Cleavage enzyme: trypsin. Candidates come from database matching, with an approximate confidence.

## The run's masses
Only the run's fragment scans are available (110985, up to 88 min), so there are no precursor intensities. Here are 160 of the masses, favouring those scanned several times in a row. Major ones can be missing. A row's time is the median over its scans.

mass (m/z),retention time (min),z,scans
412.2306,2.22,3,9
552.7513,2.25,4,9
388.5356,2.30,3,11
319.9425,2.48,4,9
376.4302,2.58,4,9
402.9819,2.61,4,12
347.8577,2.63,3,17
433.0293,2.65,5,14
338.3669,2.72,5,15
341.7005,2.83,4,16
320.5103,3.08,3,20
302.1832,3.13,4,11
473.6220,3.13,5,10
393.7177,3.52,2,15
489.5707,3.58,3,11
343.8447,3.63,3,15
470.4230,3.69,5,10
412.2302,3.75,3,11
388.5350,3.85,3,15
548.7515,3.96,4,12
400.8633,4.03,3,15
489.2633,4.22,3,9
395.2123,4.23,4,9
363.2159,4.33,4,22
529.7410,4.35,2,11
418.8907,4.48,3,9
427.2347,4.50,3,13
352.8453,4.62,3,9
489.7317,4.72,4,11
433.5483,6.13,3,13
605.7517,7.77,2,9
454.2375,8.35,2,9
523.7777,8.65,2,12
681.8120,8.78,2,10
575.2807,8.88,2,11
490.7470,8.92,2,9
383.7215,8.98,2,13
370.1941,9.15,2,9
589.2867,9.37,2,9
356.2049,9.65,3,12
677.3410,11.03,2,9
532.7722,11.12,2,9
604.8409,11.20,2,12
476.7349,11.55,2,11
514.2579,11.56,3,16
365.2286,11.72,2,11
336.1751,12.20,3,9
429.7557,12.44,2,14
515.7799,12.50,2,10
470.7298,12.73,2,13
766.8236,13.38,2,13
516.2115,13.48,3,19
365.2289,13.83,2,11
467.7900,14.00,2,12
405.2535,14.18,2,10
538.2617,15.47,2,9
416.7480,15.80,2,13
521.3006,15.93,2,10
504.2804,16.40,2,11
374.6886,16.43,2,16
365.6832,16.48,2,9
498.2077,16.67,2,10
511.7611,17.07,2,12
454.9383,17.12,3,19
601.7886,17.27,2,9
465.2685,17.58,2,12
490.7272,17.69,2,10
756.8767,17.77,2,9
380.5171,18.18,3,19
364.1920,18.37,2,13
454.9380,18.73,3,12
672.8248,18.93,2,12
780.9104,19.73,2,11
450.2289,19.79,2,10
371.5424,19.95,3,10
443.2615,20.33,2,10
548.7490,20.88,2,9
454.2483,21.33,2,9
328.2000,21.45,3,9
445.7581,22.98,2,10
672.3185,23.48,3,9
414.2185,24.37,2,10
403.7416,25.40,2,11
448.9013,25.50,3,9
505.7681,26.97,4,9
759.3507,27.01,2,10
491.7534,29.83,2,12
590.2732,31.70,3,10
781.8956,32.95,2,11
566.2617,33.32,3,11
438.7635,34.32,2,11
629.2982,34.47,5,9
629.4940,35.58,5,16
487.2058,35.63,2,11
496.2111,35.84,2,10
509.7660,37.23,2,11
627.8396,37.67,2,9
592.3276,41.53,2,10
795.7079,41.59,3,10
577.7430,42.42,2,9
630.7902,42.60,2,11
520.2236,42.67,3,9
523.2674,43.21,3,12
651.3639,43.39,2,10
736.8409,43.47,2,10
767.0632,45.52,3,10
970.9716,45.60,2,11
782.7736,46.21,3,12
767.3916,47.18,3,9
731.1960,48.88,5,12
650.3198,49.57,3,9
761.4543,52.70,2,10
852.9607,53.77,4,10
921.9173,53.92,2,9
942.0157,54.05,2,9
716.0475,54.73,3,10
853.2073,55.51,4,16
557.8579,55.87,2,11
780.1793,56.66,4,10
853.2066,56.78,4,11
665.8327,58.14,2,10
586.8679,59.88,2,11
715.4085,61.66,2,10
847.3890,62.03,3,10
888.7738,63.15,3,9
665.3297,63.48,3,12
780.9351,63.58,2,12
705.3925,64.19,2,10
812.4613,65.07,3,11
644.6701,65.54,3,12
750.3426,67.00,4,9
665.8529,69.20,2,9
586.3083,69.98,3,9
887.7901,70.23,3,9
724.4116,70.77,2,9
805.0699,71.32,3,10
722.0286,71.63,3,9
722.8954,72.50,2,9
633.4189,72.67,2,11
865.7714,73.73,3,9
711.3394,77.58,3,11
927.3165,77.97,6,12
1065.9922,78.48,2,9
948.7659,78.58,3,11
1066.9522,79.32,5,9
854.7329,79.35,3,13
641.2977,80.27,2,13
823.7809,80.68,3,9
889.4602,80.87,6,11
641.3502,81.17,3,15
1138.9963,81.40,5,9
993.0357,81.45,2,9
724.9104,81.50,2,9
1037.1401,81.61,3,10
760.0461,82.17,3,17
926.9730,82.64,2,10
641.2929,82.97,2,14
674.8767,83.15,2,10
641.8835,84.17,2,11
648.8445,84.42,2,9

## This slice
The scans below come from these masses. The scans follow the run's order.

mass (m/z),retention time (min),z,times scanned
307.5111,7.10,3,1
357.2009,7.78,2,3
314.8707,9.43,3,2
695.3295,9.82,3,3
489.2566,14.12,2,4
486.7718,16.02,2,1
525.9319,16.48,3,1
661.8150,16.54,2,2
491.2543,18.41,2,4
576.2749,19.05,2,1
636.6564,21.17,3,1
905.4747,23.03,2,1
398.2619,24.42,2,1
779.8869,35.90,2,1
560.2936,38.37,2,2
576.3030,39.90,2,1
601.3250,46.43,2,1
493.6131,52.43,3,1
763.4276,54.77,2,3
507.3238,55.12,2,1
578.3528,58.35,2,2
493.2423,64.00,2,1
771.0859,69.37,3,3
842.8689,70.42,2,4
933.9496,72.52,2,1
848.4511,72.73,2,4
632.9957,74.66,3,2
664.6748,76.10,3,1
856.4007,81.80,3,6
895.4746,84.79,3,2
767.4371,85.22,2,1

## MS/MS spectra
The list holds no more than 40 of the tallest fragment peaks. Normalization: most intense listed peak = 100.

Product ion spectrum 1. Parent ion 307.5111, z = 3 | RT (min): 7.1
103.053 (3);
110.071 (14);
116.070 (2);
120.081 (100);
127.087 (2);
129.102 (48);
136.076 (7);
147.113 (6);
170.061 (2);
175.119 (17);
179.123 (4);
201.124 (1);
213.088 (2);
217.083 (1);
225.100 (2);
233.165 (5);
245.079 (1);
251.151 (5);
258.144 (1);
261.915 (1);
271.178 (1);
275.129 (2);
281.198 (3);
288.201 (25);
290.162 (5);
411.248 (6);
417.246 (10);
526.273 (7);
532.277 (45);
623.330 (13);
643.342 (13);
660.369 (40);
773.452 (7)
Assignment: FIKDELR, 99%
Peak assignments: [(175.119, "y1 +R"), (288.201, "y2 +L"), (417.246, "y3 +E"), (532.277, "y4 +D"), (660.369, "y5 +K"), (773.452, "y6 +I"), (271.178, "y2-NH3"), (643.342, "y5-NH3"), (233.165, "a2"), (217.083, "DE-CO internal"), (245.079, "DE internal"), (120.081, "immonium F")]

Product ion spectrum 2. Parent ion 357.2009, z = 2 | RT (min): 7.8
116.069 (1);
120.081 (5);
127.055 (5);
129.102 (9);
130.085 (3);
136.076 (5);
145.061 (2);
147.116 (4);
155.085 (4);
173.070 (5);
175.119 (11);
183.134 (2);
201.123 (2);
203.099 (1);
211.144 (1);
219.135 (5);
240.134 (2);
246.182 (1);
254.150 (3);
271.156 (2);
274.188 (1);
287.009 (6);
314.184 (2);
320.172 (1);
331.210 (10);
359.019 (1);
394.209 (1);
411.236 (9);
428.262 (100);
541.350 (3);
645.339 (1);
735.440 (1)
Assignment: GDIPGVR, 95%
Peak assignments: [(175.119, "y1 +R"), (274.188, "y2 +V"), (331.210, "y3 +G"), (428.262, "y4 +P"), (541.350, "y5 +I"), (314.184, "y3-NH3"), (411.236, "y4-NH3"), (145.061, "a2"), (211.144, "IP internal"), (254.150, "PGV internal")]

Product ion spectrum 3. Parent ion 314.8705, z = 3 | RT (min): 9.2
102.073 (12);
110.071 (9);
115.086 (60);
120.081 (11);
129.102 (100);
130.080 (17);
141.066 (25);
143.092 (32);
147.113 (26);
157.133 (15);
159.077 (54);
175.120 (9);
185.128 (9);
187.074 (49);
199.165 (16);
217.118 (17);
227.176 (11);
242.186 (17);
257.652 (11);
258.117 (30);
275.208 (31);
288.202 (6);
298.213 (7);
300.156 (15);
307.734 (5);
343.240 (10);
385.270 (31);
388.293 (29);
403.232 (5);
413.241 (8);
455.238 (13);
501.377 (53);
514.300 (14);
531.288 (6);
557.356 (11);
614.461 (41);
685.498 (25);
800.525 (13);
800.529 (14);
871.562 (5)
Assignment: NDVILLKK, 70% or QAELLLKK, 15%
More than one sequence is compatible with the scan.
Peak assignments, taking the likeliest candidate: [(147.113, "y1 +K"), (275.208, "y2 +K"), (388.293, "y3 +L"), (501.377, "y4 +L"), (614.461, "y5 +I"), (307.734, "y5^2+"), (129.102, "y1-H2O")]

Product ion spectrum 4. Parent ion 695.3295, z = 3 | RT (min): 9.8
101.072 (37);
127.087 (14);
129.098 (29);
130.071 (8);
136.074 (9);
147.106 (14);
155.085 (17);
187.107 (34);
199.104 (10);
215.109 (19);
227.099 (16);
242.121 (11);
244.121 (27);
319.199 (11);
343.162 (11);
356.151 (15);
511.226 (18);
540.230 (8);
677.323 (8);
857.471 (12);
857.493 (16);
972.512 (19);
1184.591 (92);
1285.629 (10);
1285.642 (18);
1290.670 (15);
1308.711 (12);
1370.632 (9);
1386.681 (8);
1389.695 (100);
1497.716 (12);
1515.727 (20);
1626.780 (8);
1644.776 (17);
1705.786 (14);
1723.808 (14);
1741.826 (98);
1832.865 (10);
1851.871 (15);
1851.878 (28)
Assignment: VDQPEETTPDN(deam)GRLPDATK, 98%
Peak assignments: [(319.199, "y3 +ATK"), (857.493, "y8"), (972.512, "y9 +N(deam)"), (1184.591, "y11 +PD"), (1285.642, "y12 +T"), (1386.681, "y13 +T"), (1515.727, "y14 +E"), (1644.776, "y15 +E"), (1741.826, "y16 +P"), (343.162, "b3 +VDQ"), (1497.716, "y14-H2O"), (1723.808, "y16-H2O"), (1851.871, "y17-H2O"), (187.107, "a2"), (101.072, "immonium Q")]

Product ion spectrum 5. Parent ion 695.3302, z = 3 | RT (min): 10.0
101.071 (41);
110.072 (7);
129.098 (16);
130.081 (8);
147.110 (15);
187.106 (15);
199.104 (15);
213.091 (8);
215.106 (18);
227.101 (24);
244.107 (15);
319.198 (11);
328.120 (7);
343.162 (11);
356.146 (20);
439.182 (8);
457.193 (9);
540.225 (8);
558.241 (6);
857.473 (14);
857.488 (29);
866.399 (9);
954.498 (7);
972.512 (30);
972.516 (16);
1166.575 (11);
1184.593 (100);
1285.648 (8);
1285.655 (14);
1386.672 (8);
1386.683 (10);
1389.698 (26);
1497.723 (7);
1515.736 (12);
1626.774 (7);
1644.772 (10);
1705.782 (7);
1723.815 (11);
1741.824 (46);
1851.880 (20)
The same precursor as scan 4 and at about the same time. The peaks in common include scan 4's y8, y9, y11, y12, y13, y14, y15 and y16.
Assignment: VDQPEETTPDN(deam)GRLPDATK, 99%
Peak assignments: [(147.110, "y1 +K"), (319.198, "y3 +AT"), (857.488, "y8"), (972.512, "y9 +N(deam)"), (1184.593, "y11 +PD"), (1285.648, "y12 +T"), (1386.683, "y13 +T"), (1515.736, "y14 +E"), (1644.772, "y15 +E"), (1741.824, "y16 +P"), (215.106, "b2 +VD"), (343.162, "b3 +Q"), (954.498, "y9-H2O"), (1166.575, "y11-H2O"), (1497.723, "y14-H2O"), (1626.774, "y15-H2O"), (1723.815, "y16-H2O"), (1851.880, "y17-H2O"), (187.106, "a2"), (356.146, "PEE internal"), (457.193, "PEET internal"), (558.241, "PEETT internal"), (101.071, "immonium Q")]

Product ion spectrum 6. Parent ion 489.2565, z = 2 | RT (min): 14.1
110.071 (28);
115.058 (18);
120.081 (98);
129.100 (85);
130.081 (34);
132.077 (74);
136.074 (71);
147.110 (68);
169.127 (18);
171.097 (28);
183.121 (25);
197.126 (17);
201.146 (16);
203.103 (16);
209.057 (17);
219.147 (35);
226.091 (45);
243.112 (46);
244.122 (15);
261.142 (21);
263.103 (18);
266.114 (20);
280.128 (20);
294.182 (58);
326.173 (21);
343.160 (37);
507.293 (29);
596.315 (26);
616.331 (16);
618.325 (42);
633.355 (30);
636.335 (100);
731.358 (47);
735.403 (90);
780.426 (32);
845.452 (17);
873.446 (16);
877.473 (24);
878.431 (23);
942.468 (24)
Assignment: VFEELGQR, 50% or something else, 50%
Peak assignments: [(731.358, "y6"), (878.431, "y7 +F"), (618.325, "b5"), (219.147, "a2"), (120.081, "immonium F")]

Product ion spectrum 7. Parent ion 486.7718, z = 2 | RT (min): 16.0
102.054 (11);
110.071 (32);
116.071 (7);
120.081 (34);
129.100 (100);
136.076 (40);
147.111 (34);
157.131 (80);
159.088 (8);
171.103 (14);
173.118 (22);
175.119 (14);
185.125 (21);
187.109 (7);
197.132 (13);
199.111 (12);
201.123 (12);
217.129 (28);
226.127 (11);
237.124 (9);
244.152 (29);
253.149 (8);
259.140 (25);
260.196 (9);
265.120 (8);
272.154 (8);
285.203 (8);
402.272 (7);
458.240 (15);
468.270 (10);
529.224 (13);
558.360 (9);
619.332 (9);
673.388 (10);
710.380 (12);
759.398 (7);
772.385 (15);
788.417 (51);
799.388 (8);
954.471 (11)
Assignment: AIDDGVAAIK, 99%
Peak assignments: [(147.111, "y1 +K"), (260.196, "y2 +I"), (402.272, "y4 +AA"), (558.360, "y6 +GV"), (673.388, "y7 +D"), (788.417, "y8 +D"), (185.125, "b2 +AI"), (129.100, "y1-H2O"), (157.131, "a2")]

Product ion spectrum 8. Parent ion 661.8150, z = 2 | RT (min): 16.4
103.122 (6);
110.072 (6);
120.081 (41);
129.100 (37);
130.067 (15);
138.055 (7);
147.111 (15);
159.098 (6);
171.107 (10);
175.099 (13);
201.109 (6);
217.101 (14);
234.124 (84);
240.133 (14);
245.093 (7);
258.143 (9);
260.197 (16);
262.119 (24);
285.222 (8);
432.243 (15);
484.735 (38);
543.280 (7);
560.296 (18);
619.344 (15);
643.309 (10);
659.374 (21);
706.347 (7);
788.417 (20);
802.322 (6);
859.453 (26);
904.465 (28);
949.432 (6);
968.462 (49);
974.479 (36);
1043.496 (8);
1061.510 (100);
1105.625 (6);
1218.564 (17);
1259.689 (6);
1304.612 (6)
Assignment: NFSDAEVQGDIK, 99%
Peak assignments: [(147.111, "y1 +K"), (260.197, "y2 +I"), (432.243, "y4 +GD"), (659.374, "y6 +VQ"), (788.417, "y7 +E"), (859.453, "y8 +A"), (974.479, "y9 +D"), (1061.510, "y10 +S"), (262.119, "b2 +NF"), (543.280, "y5-NH3"), (1043.496, "y10-H2O"), (245.093, "b2-NH3"), (234.124, "a2"), (120.081, "immonium F")]

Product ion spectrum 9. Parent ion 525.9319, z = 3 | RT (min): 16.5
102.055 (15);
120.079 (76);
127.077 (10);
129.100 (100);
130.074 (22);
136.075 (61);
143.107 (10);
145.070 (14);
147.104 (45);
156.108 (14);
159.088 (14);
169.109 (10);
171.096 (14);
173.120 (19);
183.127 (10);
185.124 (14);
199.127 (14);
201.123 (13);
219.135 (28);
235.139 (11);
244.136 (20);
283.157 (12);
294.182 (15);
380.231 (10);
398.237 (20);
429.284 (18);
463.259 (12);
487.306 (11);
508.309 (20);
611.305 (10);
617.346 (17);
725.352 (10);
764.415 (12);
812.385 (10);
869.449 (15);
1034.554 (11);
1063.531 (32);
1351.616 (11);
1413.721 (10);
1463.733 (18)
Assignment: YVRPTFSNSTEFK, 90%
Peak assignments: [(294.182, "y2 +FK"), (611.305, "y5 +STE"), (725.352, "y6 +N"), (812.385, "y7 +S"), (617.346, "b5"), (764.415, "b6 +F"), (201.123, "b3-H2O^2+"), (102.055, "immonium E"), (120.079, "immonium F"), (136.075, "immonium Y")]

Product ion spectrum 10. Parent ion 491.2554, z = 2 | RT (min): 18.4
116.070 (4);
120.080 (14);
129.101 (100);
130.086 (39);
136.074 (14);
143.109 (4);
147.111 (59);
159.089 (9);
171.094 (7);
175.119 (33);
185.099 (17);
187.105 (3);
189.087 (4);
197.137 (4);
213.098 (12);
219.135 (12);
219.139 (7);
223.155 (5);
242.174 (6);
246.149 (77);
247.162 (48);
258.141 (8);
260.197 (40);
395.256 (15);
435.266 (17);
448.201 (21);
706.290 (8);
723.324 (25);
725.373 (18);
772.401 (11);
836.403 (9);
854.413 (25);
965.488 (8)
Assignment: no confident match

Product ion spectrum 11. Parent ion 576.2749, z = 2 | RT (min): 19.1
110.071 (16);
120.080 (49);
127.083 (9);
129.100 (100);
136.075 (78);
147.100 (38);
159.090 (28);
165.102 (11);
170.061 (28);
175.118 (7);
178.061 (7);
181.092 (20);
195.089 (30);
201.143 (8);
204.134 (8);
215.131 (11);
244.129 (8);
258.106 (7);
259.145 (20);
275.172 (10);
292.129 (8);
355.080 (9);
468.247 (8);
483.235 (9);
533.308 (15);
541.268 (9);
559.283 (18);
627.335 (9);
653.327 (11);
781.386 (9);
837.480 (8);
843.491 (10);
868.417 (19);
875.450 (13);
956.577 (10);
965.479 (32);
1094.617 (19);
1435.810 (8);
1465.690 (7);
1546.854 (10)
Assignment: WPSQGQTYGK, 99%
Peak assignments: [(204.134, "y2 +GK"), (468.247, "y4 +TY"), (653.327, "y6 +GQ"), (781.386, "y7 +Q"), (868.417, "y8 +S"), (965.479, "y9 +P"), (483.235, "y9^2+"), (136.075, "immonium Y"), (159.090, "immonium W")]

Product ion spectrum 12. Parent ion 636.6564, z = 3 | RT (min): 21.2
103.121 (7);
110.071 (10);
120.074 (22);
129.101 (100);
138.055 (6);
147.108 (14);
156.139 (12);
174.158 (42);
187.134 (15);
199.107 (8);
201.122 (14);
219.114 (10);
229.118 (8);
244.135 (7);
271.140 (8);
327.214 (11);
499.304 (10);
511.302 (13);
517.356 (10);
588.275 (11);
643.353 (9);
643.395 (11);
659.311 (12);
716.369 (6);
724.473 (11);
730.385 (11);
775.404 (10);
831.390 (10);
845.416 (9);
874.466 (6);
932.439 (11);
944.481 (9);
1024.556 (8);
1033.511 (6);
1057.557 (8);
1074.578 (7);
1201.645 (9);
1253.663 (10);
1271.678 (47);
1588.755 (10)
Assignment: KLEFEQVTSDSGSPAGVR picked at isotope +1, 90%
Peak assignments: [(499.304, "y5"), (643.353, "y7 +GS"), (730.385, "y8 +S"), (845.416, "y9 +D"), (932.439, "y10 +S"), (1033.511, "y11 +T"), (775.404, "b6"), (874.466, "b7 +V")]

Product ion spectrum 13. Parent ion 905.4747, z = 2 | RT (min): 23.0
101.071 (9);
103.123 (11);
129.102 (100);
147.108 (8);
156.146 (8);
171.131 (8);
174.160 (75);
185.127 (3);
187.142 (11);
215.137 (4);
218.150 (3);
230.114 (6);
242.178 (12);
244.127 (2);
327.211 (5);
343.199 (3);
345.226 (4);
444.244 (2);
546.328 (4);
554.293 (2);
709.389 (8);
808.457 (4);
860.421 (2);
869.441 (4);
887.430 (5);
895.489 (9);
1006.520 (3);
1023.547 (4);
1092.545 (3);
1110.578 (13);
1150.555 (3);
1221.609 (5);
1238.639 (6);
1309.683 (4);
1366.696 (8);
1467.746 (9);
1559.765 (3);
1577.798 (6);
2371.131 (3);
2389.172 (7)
Assignment: TLQTGAQSQSVYNTLAK, 99%
Peak assignments: [(218.150, "y2 +AK"), (546.328, "y5 +NTL"), (709.389, "y6 +Y"), (808.457, "y7 +V"), (895.489, "y8 +S"), (1023.547, "y9 +Q"), (1110.578, "y10 +S"), (1238.639, "y11 +Q"), (1309.683, "y12 +A"), (1366.696, "y13 +G"), (1467.746, "y14 +T"), (215.137, "b2 +TL"), (343.199, "b3 +Q"), (444.244, "b4 +T"), (129.102, "y1-H2O"), (1006.520, "y9-NH3"), (1221.609, "y11-NH3"), (1577.798, "y15-H2O"), (554.293, "b6-H2O"), (187.142, "a2"), (230.114, "TGA internal"), (101.071, "immonium Q")]

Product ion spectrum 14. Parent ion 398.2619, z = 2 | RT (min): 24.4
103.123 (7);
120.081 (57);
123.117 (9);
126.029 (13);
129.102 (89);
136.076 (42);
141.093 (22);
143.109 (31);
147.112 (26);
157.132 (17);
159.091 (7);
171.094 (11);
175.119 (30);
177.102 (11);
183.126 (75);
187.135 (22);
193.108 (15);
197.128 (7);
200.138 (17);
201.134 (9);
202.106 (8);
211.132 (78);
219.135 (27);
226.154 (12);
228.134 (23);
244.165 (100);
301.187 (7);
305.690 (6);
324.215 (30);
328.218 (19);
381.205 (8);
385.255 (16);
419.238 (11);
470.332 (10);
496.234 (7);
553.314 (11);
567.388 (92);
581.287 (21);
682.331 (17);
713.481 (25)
Assignment: LNPLLPK picked at isotope +1, 90%
Peak assignments: [(147.112, "y1 +K"), (244.165, "y2 +P"), (470.332, "y4 +LL"), (567.388, "y5 +P"), (228.134, "b2 +LN"), (129.102, "y1-H2O"), (226.154, "y2-H2O"), (200.138, "a2")]

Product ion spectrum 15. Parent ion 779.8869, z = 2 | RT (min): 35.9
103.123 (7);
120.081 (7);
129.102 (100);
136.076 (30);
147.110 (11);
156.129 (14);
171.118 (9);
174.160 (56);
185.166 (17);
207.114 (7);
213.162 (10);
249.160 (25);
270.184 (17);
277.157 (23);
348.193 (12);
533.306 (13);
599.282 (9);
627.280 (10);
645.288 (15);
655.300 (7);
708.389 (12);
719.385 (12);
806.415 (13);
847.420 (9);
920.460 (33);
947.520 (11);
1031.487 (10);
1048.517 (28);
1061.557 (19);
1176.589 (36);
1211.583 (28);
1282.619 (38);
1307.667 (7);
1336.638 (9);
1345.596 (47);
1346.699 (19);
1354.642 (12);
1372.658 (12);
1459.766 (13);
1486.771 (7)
Assignment: IYAYQNSWGLSTR, 99%
Peak assignments: [(533.306, "y5"), (719.385, "y6 +W"), (806.415, "y7 +S"), (920.460, "y8 +N"), (1048.517, "y9 +Q"), (1211.583, "y10 +Y"), (1282.619, "y11 +A"), (277.157, "b2 +IY"), (348.193, "b3 +A"), (1031.487, "y9-NH3"), (249.160, "a2"), (136.076, "immonium Y")]

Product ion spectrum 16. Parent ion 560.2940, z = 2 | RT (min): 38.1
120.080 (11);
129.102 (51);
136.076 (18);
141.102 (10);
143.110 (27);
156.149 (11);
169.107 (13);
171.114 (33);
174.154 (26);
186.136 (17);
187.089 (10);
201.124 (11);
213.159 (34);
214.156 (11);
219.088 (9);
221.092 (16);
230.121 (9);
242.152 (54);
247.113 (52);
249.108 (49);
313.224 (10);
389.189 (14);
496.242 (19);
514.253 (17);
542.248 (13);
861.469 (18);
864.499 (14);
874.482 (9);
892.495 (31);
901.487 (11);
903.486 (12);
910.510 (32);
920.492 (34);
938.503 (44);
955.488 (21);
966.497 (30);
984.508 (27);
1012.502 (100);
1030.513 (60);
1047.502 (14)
Assignment: AWDLLQTGSK picked at isotope +1, 30% or AWDLLQSGTK picked at isotope +1, 20% or DALRAPGYEK, 15% or something else, 35%
More than one sequence is compatible with the scan.
Peak assignments, taking the likeliest candidate: [(861.469, "y8"), (129.102, "y1-H2O"), (1030.513, "y9-NH3")]

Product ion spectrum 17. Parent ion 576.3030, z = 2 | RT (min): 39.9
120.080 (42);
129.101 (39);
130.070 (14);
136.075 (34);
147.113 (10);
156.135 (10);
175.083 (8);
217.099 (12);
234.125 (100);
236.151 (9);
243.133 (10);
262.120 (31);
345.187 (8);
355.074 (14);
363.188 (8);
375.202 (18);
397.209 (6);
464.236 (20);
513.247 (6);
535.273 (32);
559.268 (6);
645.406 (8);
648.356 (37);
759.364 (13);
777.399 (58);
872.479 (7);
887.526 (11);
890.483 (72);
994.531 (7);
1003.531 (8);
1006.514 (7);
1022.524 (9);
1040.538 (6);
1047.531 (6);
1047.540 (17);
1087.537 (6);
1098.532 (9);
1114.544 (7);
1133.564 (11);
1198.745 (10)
Assignment: NFLELATESK, 99%
Peak assignments: [(147.113, "y1 +K"), (363.188, "y3 +ES"), (464.236, "y4 +T"), (535.273, "y5 +A"), (648.356, "y6 +L"), (777.399, "y7 +E"), (890.483, "y8 +L"), (262.120, "b2 +NF"), (375.202, "b3 +L"), (129.101, "y1-H2O"), (872.479, "y8-H2O"), (234.125, "a2"), (243.133, "LE internal"), (120.080, "immonium F")]

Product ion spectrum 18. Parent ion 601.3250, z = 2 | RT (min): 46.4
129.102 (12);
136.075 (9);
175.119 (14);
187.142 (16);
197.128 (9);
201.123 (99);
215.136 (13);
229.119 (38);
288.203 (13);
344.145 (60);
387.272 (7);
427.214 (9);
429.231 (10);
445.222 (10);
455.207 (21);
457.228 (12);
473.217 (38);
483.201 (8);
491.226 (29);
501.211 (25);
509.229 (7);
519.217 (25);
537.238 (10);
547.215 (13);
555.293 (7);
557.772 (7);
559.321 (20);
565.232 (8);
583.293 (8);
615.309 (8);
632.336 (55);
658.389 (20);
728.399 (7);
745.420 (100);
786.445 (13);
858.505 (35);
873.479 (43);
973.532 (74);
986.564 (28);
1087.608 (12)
Assignment: DLDIINTELR, 99%
Peak assignments: [(175.119, "y1 +R"), (288.203, "y2 +L"), (632.336, "y5 +NTE"), (745.420, "y6 +I"), (858.505, "y7 +I"), (973.532, "y8 +D"), (229.119, "b2 +DL"), (344.145, "b3 +D"), (457.228, "b4 +I"), (615.309, "y5-NH3"), (728.399, "y6-NH3"), (201.123, "a2")]

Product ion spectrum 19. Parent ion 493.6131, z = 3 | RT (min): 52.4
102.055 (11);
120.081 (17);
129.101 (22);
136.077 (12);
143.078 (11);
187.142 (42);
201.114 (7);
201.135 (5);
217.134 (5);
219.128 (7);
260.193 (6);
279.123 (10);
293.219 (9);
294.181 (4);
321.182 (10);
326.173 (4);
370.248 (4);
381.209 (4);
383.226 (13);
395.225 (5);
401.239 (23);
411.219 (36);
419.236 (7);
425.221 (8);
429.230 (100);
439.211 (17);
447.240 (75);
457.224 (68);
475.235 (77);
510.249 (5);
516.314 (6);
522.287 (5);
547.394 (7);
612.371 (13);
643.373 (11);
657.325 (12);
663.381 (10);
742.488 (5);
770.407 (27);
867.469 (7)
Assignment: KLQLEPLFDTFK, 90%
Peak assignments: [(294.181, "y2 +FK"), (395.225, "y3 +T"), (510.249, "y4 +D"), (657.325, "y5 +F"), (770.407, "y6 +L"), (867.469, "y7 +P"), (370.248, "b3 +KLQ"), (612.371, "b5 +LE"), (129.101, "y1-H2O"), (425.221, "y7-H2O^2+"), (102.055, "immonium E"), (120.081, "immonium F")]

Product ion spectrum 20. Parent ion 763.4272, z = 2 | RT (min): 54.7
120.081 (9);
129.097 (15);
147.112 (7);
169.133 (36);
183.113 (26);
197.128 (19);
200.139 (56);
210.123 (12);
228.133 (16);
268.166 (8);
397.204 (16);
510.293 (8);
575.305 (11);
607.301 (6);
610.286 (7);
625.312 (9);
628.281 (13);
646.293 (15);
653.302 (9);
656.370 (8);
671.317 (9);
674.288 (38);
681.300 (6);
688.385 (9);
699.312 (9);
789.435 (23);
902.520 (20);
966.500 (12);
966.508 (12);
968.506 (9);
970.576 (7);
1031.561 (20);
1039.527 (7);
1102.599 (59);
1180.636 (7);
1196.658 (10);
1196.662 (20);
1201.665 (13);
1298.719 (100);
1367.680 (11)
Assignment: QVPVAELTIEDALK, 99%
Peak assignments: [(147.112, "y1 +K"), (575.305, "y5"), (688.385, "y6 +I"), (789.435, "y7 +T"), (902.520, "y8 +L"), (1031.561, "y9 +E"), (1102.599, "y10 +A"), (1201.665, "y11 +V"), (1298.719, "y12 +P"), (228.133, "b2 +QV"), (210.123, "b2-H2O"), (200.139, "a2"), (169.133, "VP-CO internal"), (197.128, "VP internal"), (268.166, "PVA internal"), (510.293, "PVAEL internal")]

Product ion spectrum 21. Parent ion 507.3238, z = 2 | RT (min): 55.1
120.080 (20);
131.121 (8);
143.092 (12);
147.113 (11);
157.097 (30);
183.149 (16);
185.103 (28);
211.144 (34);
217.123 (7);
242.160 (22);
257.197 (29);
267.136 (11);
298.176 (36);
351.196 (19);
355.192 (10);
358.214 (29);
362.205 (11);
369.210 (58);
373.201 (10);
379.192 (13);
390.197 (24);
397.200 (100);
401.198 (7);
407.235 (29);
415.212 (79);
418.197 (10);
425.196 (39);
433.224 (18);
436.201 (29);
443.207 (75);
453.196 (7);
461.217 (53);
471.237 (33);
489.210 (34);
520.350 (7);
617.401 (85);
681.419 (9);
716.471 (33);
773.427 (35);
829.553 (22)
Assignment: SPLVPIFLK, 99%
Peak assignments: [(147.113, "y1 +K"), (520.350, "y4 +IFL"), (617.401, "y5 +P"), (716.471, "y6 +V"), (829.553, "y7 +L"), (298.176, "b3 +SPL"), (157.097, "a2"), (358.214, "PIF internal"), (120.080, "immonium F")]

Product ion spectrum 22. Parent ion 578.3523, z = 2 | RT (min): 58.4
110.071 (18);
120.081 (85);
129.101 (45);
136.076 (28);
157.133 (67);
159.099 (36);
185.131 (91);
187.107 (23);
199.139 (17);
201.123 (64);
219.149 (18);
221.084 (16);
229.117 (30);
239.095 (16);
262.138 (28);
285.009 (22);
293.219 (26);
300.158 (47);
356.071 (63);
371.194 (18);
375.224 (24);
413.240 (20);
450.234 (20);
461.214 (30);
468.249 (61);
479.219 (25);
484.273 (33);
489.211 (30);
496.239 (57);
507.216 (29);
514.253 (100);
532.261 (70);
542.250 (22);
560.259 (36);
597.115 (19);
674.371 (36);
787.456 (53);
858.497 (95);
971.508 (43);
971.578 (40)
Assignment: LAIALDALIDK, 99%
Peak assignments: [(262.138, "y2 +DK"), (375.224, "y3 +I"), (674.371, "y6 +DAL"), (787.456, "y7 +L"), (858.497, "y8 +A"), (971.578, "y9 +I"), (185.131, "b2 +LA"), (129.101, "y1-H2O"), (157.133, "a2"), (300.158, "ALD internal"), (371.194, "ALDA internal"), (413.240, "IALD internal")]

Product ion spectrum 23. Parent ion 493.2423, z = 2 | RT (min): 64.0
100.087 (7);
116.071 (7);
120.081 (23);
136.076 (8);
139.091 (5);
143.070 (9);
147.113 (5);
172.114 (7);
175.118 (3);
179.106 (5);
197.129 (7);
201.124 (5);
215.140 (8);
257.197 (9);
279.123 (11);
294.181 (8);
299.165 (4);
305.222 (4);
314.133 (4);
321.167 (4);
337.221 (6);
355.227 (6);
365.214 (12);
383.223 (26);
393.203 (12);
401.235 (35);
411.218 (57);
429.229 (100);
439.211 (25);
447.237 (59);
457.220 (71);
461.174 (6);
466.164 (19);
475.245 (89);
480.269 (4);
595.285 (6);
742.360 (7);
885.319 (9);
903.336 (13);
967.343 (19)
Assignment: ELFDWFK picked at isotope +1, 85% or something else, 15%
Peak assignments: [(147.113, "y1 +K"), (294.181, "y2 +F"), (480.269, "y3 +W"), (595.285, "y4 +D"), (742.360, "y5 +F"), (215.140, "a2"), (120.081, "immonium F")]

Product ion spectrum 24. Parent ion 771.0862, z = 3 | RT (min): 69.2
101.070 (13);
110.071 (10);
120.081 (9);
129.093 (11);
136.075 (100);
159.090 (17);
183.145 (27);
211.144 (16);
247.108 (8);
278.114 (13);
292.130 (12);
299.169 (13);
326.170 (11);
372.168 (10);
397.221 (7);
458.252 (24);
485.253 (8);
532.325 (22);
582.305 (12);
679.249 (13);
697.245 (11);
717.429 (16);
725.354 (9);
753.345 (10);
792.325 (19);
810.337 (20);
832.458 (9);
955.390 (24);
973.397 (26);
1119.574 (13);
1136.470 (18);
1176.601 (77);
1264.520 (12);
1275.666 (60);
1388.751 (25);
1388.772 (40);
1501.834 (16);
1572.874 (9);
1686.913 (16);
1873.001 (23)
Assignment: LDPLWNAIIVGGTEDGKPFLR, 98%
Peak assignments: [(532.325, "y4"), (832.458, "y7 +DGK"), (1119.574, "y10 +GTE"), (1176.601, "y11 +G"), (1275.666, "y12 +V"), (1388.751, "y13 +I"), (1501.834, "y14 +I"), (1572.874, "y15 +A"), (1686.913, "y16 +N"), (1873.001, "y17 +W"), (326.170, "b3 +LDP"), (299.169, "NAI internal"), (372.168, "WNA internal"), (397.221, "PLW internal"), (485.253, "LWNA internal"), (582.305, "PLWNA internal"), (120.081, "immonium F"), (159.090, "immonium W")]

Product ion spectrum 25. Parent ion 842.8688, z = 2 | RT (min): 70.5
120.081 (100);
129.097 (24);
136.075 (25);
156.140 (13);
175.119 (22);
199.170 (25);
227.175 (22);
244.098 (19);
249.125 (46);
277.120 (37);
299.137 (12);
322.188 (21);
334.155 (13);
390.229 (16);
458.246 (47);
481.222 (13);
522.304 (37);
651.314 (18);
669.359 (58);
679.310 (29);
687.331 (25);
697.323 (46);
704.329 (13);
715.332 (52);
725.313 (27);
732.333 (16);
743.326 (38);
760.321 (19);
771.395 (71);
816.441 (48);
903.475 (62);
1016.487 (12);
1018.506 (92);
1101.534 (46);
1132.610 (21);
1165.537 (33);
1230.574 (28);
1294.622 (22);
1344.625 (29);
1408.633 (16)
Assignment: FENEM(ox)DSFFSLFR, 99%
Peak assignments: [(175.119, "y1 +R"), (322.188, "y2 +F"), (522.304, "y4 +SL"), (816.441, "y6 +FF"), (903.475, "y7 +S"), (1018.506, "y8 +D"), (1165.537, "y9 +M(ox)"), (1408.633, "y11 +NE"), (277.120, "b2 +FE"), (1101.534, "y9-CH4SO"), (1230.574, "y10-CH4SO"), (1344.625, "y11-CH4SO"), (249.125, "a2"), (120.081, "immonium F")]

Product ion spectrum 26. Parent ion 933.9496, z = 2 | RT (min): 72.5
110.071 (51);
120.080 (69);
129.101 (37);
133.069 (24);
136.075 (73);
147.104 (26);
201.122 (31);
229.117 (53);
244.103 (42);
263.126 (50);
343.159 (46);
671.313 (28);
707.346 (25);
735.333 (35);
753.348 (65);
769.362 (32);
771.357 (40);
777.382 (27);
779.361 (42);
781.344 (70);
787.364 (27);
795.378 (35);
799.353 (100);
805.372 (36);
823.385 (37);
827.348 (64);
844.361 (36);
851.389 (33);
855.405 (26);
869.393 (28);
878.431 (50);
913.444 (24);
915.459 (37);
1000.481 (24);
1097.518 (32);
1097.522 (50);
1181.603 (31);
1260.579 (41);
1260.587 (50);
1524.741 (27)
Assignment: LDNPSGSLEFHLEYVF, 45% or something else, 55%
Peak assignments: [(1524.741, "y13"), (229.117, "b2 +LD"), (343.159, "b3 +N"), (671.313, "b7"), (913.444, "b9 +LE"), (201.122, "a2"), (110.071, "immonium H"), (120.080, "immonium F"), (136.075, "immonium Y")]

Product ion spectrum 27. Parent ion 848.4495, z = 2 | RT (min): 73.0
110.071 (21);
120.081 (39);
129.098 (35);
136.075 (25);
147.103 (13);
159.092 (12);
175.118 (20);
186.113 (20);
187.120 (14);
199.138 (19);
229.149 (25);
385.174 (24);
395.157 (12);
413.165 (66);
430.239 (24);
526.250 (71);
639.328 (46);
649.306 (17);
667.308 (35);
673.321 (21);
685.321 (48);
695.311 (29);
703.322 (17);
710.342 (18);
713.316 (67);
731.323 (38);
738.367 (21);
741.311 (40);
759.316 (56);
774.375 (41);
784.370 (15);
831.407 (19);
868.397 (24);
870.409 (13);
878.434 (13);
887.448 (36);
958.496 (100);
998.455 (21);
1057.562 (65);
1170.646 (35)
Assignment: (pyro)-QDSVLLVALTNEPSAR, 99%
Peak assignments: [(175.118, "y1 +R"), (430.239, "y4 +PSA"), (673.321, "y6 +NE"), (774.375, "y7 +T"), (887.448, "y8 +L"), (958.496, "y9 +A"), (1057.562, "y10 +V"), (1170.646, "y11 +L"), (413.165, "b4"), (526.250, "b5 +L"), (639.328, "b6 +L"), (395.157, "b4-H2O"), (385.174, "a4")]

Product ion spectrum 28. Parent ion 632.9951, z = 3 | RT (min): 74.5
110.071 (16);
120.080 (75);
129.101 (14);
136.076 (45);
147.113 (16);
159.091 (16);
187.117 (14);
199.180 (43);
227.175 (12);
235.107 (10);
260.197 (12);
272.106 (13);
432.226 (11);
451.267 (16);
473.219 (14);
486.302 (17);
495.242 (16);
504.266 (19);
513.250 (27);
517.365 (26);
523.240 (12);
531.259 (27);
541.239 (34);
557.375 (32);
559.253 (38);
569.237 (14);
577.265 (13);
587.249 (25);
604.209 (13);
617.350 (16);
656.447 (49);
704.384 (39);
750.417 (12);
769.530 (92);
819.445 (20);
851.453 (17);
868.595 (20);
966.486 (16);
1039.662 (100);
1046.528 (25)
Assignment: SLLHLFGYDFSIEDLK, 99%
Peak assignments: [(147.113, "y1 +K"), (260.197, "y2 +L"), (504.266, "y4 +ED"), (617.350, "y5 +I"), (704.384, "y6 +S"), (851.453, "y7 +F"), (966.486, "y8 +D"), (451.267, "b4"), (1046.528, "b9"), (129.101, "y1-H2O"), (110.071, "immonium H"), (120.080, "immonium F"), (136.076, "immonium Y")]

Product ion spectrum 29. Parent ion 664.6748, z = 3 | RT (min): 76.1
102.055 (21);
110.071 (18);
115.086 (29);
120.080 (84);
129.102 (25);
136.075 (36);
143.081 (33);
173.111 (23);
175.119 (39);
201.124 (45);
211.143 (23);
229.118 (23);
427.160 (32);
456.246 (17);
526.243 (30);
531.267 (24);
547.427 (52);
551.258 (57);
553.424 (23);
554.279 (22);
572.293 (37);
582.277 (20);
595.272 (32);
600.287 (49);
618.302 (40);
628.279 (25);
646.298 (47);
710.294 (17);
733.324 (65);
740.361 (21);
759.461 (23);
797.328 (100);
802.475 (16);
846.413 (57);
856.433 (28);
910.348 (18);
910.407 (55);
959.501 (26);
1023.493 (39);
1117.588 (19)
Assignment: AAELAAIDTLLISDSWM(ox)R, 99%
Peak assignments: [(175.119, "y1 +R"), (595.272, "y4 +SWM(ox)"), (710.294, "y5 +D"), (797.328, "y6 +S"), (910.407, "y7 +I"), (1023.493, "y8 +L"), (143.081, "b2 +AA"), (456.246, "b5 +ELA"), (856.433, "b9"), (531.267, "y4-CH4SO"), (646.298, "y5-CH4SO"), (733.324, "y6-CH4SO"), (846.413, "y7-CH4SO"), (959.501, "y8-CH4SO"), (115.086, "a2"), (102.055, "immonium E")]

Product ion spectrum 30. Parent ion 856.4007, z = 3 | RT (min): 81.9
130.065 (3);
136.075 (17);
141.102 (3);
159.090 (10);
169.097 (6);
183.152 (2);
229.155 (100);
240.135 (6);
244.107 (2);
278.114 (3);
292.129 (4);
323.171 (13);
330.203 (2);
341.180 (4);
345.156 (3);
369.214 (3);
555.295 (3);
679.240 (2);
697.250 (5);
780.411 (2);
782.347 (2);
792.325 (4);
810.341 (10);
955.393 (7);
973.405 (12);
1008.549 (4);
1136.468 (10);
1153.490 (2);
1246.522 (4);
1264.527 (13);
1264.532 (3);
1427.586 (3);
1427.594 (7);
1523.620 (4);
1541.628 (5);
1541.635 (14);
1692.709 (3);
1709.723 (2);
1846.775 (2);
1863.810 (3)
Assignment: EEDWHLYYQYNPAATIWGTPL, 99%
Peak assignments: [(229.155, "y2 +PL"), (330.203, "y3 +T"), (810.341, "b6"), (973.405, "b7 +Y"), (1136.468, "b8 +Y"), (1264.527, "b9 +Q"), (1427.594, "b10 +Y"), (1541.635, "b11 +N"), (1709.723, "b13 +PA"), (369.214, "y4-H2O"), (555.295, "y5-H2O"), (1008.549, "y10-H2O"), (679.240, "b5-H2O"), (792.325, "b6-H2O"), (955.393, "b7-H2O"), (1246.522, "b9-H2O"), (1523.620, "b11-H2O"), (1692.709, "b13-NH3"), (1863.810, "b15-H2O"), (782.347, "a6"), (141.102, "PA-CO internal"), (169.097, "PA internal"), (240.135, "PAA internal"), (244.107, "WG internal"), (278.114, "YN internal"), (292.129, "YQ internal"), (341.180, "PAAT internal"), (345.156, "WGT internal"), (136.075, "immonium Y"), (159.090, "immonium W")]

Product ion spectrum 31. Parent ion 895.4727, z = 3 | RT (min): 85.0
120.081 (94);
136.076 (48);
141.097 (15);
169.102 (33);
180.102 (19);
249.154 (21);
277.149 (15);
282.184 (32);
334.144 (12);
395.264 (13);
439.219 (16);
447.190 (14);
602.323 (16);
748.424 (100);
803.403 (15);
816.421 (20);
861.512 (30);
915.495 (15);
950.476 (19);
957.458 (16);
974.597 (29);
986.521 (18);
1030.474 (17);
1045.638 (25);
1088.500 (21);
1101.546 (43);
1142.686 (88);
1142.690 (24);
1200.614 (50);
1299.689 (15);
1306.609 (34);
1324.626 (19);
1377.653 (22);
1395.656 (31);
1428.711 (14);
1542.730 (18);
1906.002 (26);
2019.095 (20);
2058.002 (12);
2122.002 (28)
Assignment: YLEFLHFSEGTAFPALLPLVYEK, 99%
Peak assignments: [(439.219, "y3 +YEK"), (748.424, "y6 +PLV"), (861.512, "y7 +L"), (974.597, "y8 +L"), (1045.638, "y9 +A"), (1142.686, "y10 +P"), (2019.095, "y18"), (277.149, "b2 +YL"), (803.403, "b6"), (950.476, "b7 +F"), (1324.626, "b11"), (1395.656, "b12 +A"), (1542.730, "b13 +F"), (1306.609, "b11-H2O"), (1377.653, "b12-H2O"), (282.184, "PAL internal"), (395.264, "PALL internal"), (120.081, "immonium F"), (136.076, "immonium Y")]
Looks chimeric with: FTLEVVDAVVDAVGAER [z=2] - y6 602.323, y8 816.421, y9 915.495, y13 1299.689

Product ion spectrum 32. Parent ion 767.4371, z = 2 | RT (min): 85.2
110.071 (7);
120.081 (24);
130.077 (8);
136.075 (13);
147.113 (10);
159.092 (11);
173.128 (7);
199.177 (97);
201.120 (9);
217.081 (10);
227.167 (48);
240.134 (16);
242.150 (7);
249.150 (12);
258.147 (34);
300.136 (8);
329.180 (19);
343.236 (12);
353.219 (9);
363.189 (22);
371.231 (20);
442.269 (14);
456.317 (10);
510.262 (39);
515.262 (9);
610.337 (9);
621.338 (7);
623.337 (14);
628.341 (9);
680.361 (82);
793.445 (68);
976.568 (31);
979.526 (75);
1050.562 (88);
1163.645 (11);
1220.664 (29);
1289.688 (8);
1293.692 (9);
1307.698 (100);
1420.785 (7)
Assignment: unknown

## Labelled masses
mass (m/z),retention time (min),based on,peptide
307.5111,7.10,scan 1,FIKDELR
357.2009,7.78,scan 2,GDIPGVR
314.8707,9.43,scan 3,NDVILLKK (uncertain)
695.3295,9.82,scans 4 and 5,VDQPEETTPDN(deam)GRLPDATK
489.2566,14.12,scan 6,VFEELGQR (uncertain)
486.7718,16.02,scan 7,AIDDGVAAIK
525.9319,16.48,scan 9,YVRPTFSNSTEFK
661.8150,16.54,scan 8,NFSDAEVQGDIK
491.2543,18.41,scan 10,unlabelled
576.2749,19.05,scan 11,WPSQGQTYGK
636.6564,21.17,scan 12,KLEFEQVTSDSGSPAGVR picked at isotope +1
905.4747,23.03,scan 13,TLQTGAQSQSVYNTLAK
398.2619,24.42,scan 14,LNPLLPK picked at isotope +1
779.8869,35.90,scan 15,IYAYQNSWGLSTR
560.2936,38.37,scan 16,AWDLLQTGSK picked at isotope +1 (only a guess)
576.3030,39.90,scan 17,NFLELATESK
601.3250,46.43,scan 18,DLDIINTELR
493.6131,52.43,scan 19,KLQLEPLFDTFK
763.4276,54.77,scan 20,QVPVAELTIEDALK
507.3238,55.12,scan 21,SPLVPIFLK
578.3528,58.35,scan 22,LAIALDALIDK
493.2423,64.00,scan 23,ELFDWFK picked at isotope +1
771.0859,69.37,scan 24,LDPLWNAIIVGGTEDGKPFLR
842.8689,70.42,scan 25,FENEM(ox)DSFFSLFR
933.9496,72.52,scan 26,LDNPSGSLEFHLEYVF (only a guess)
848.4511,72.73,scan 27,(pyro)-QDSVLLVALTNEPSAR
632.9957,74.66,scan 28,SLLHLFGYDFSIEDLK
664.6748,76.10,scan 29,AAELAAIDTLLISDSWM(ox)R
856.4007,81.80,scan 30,EEDWHLYYQYNPAATIWGTPL
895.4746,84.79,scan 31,YLEFLHFSEGTAFPALLPLVYEK
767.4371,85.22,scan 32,unlabelled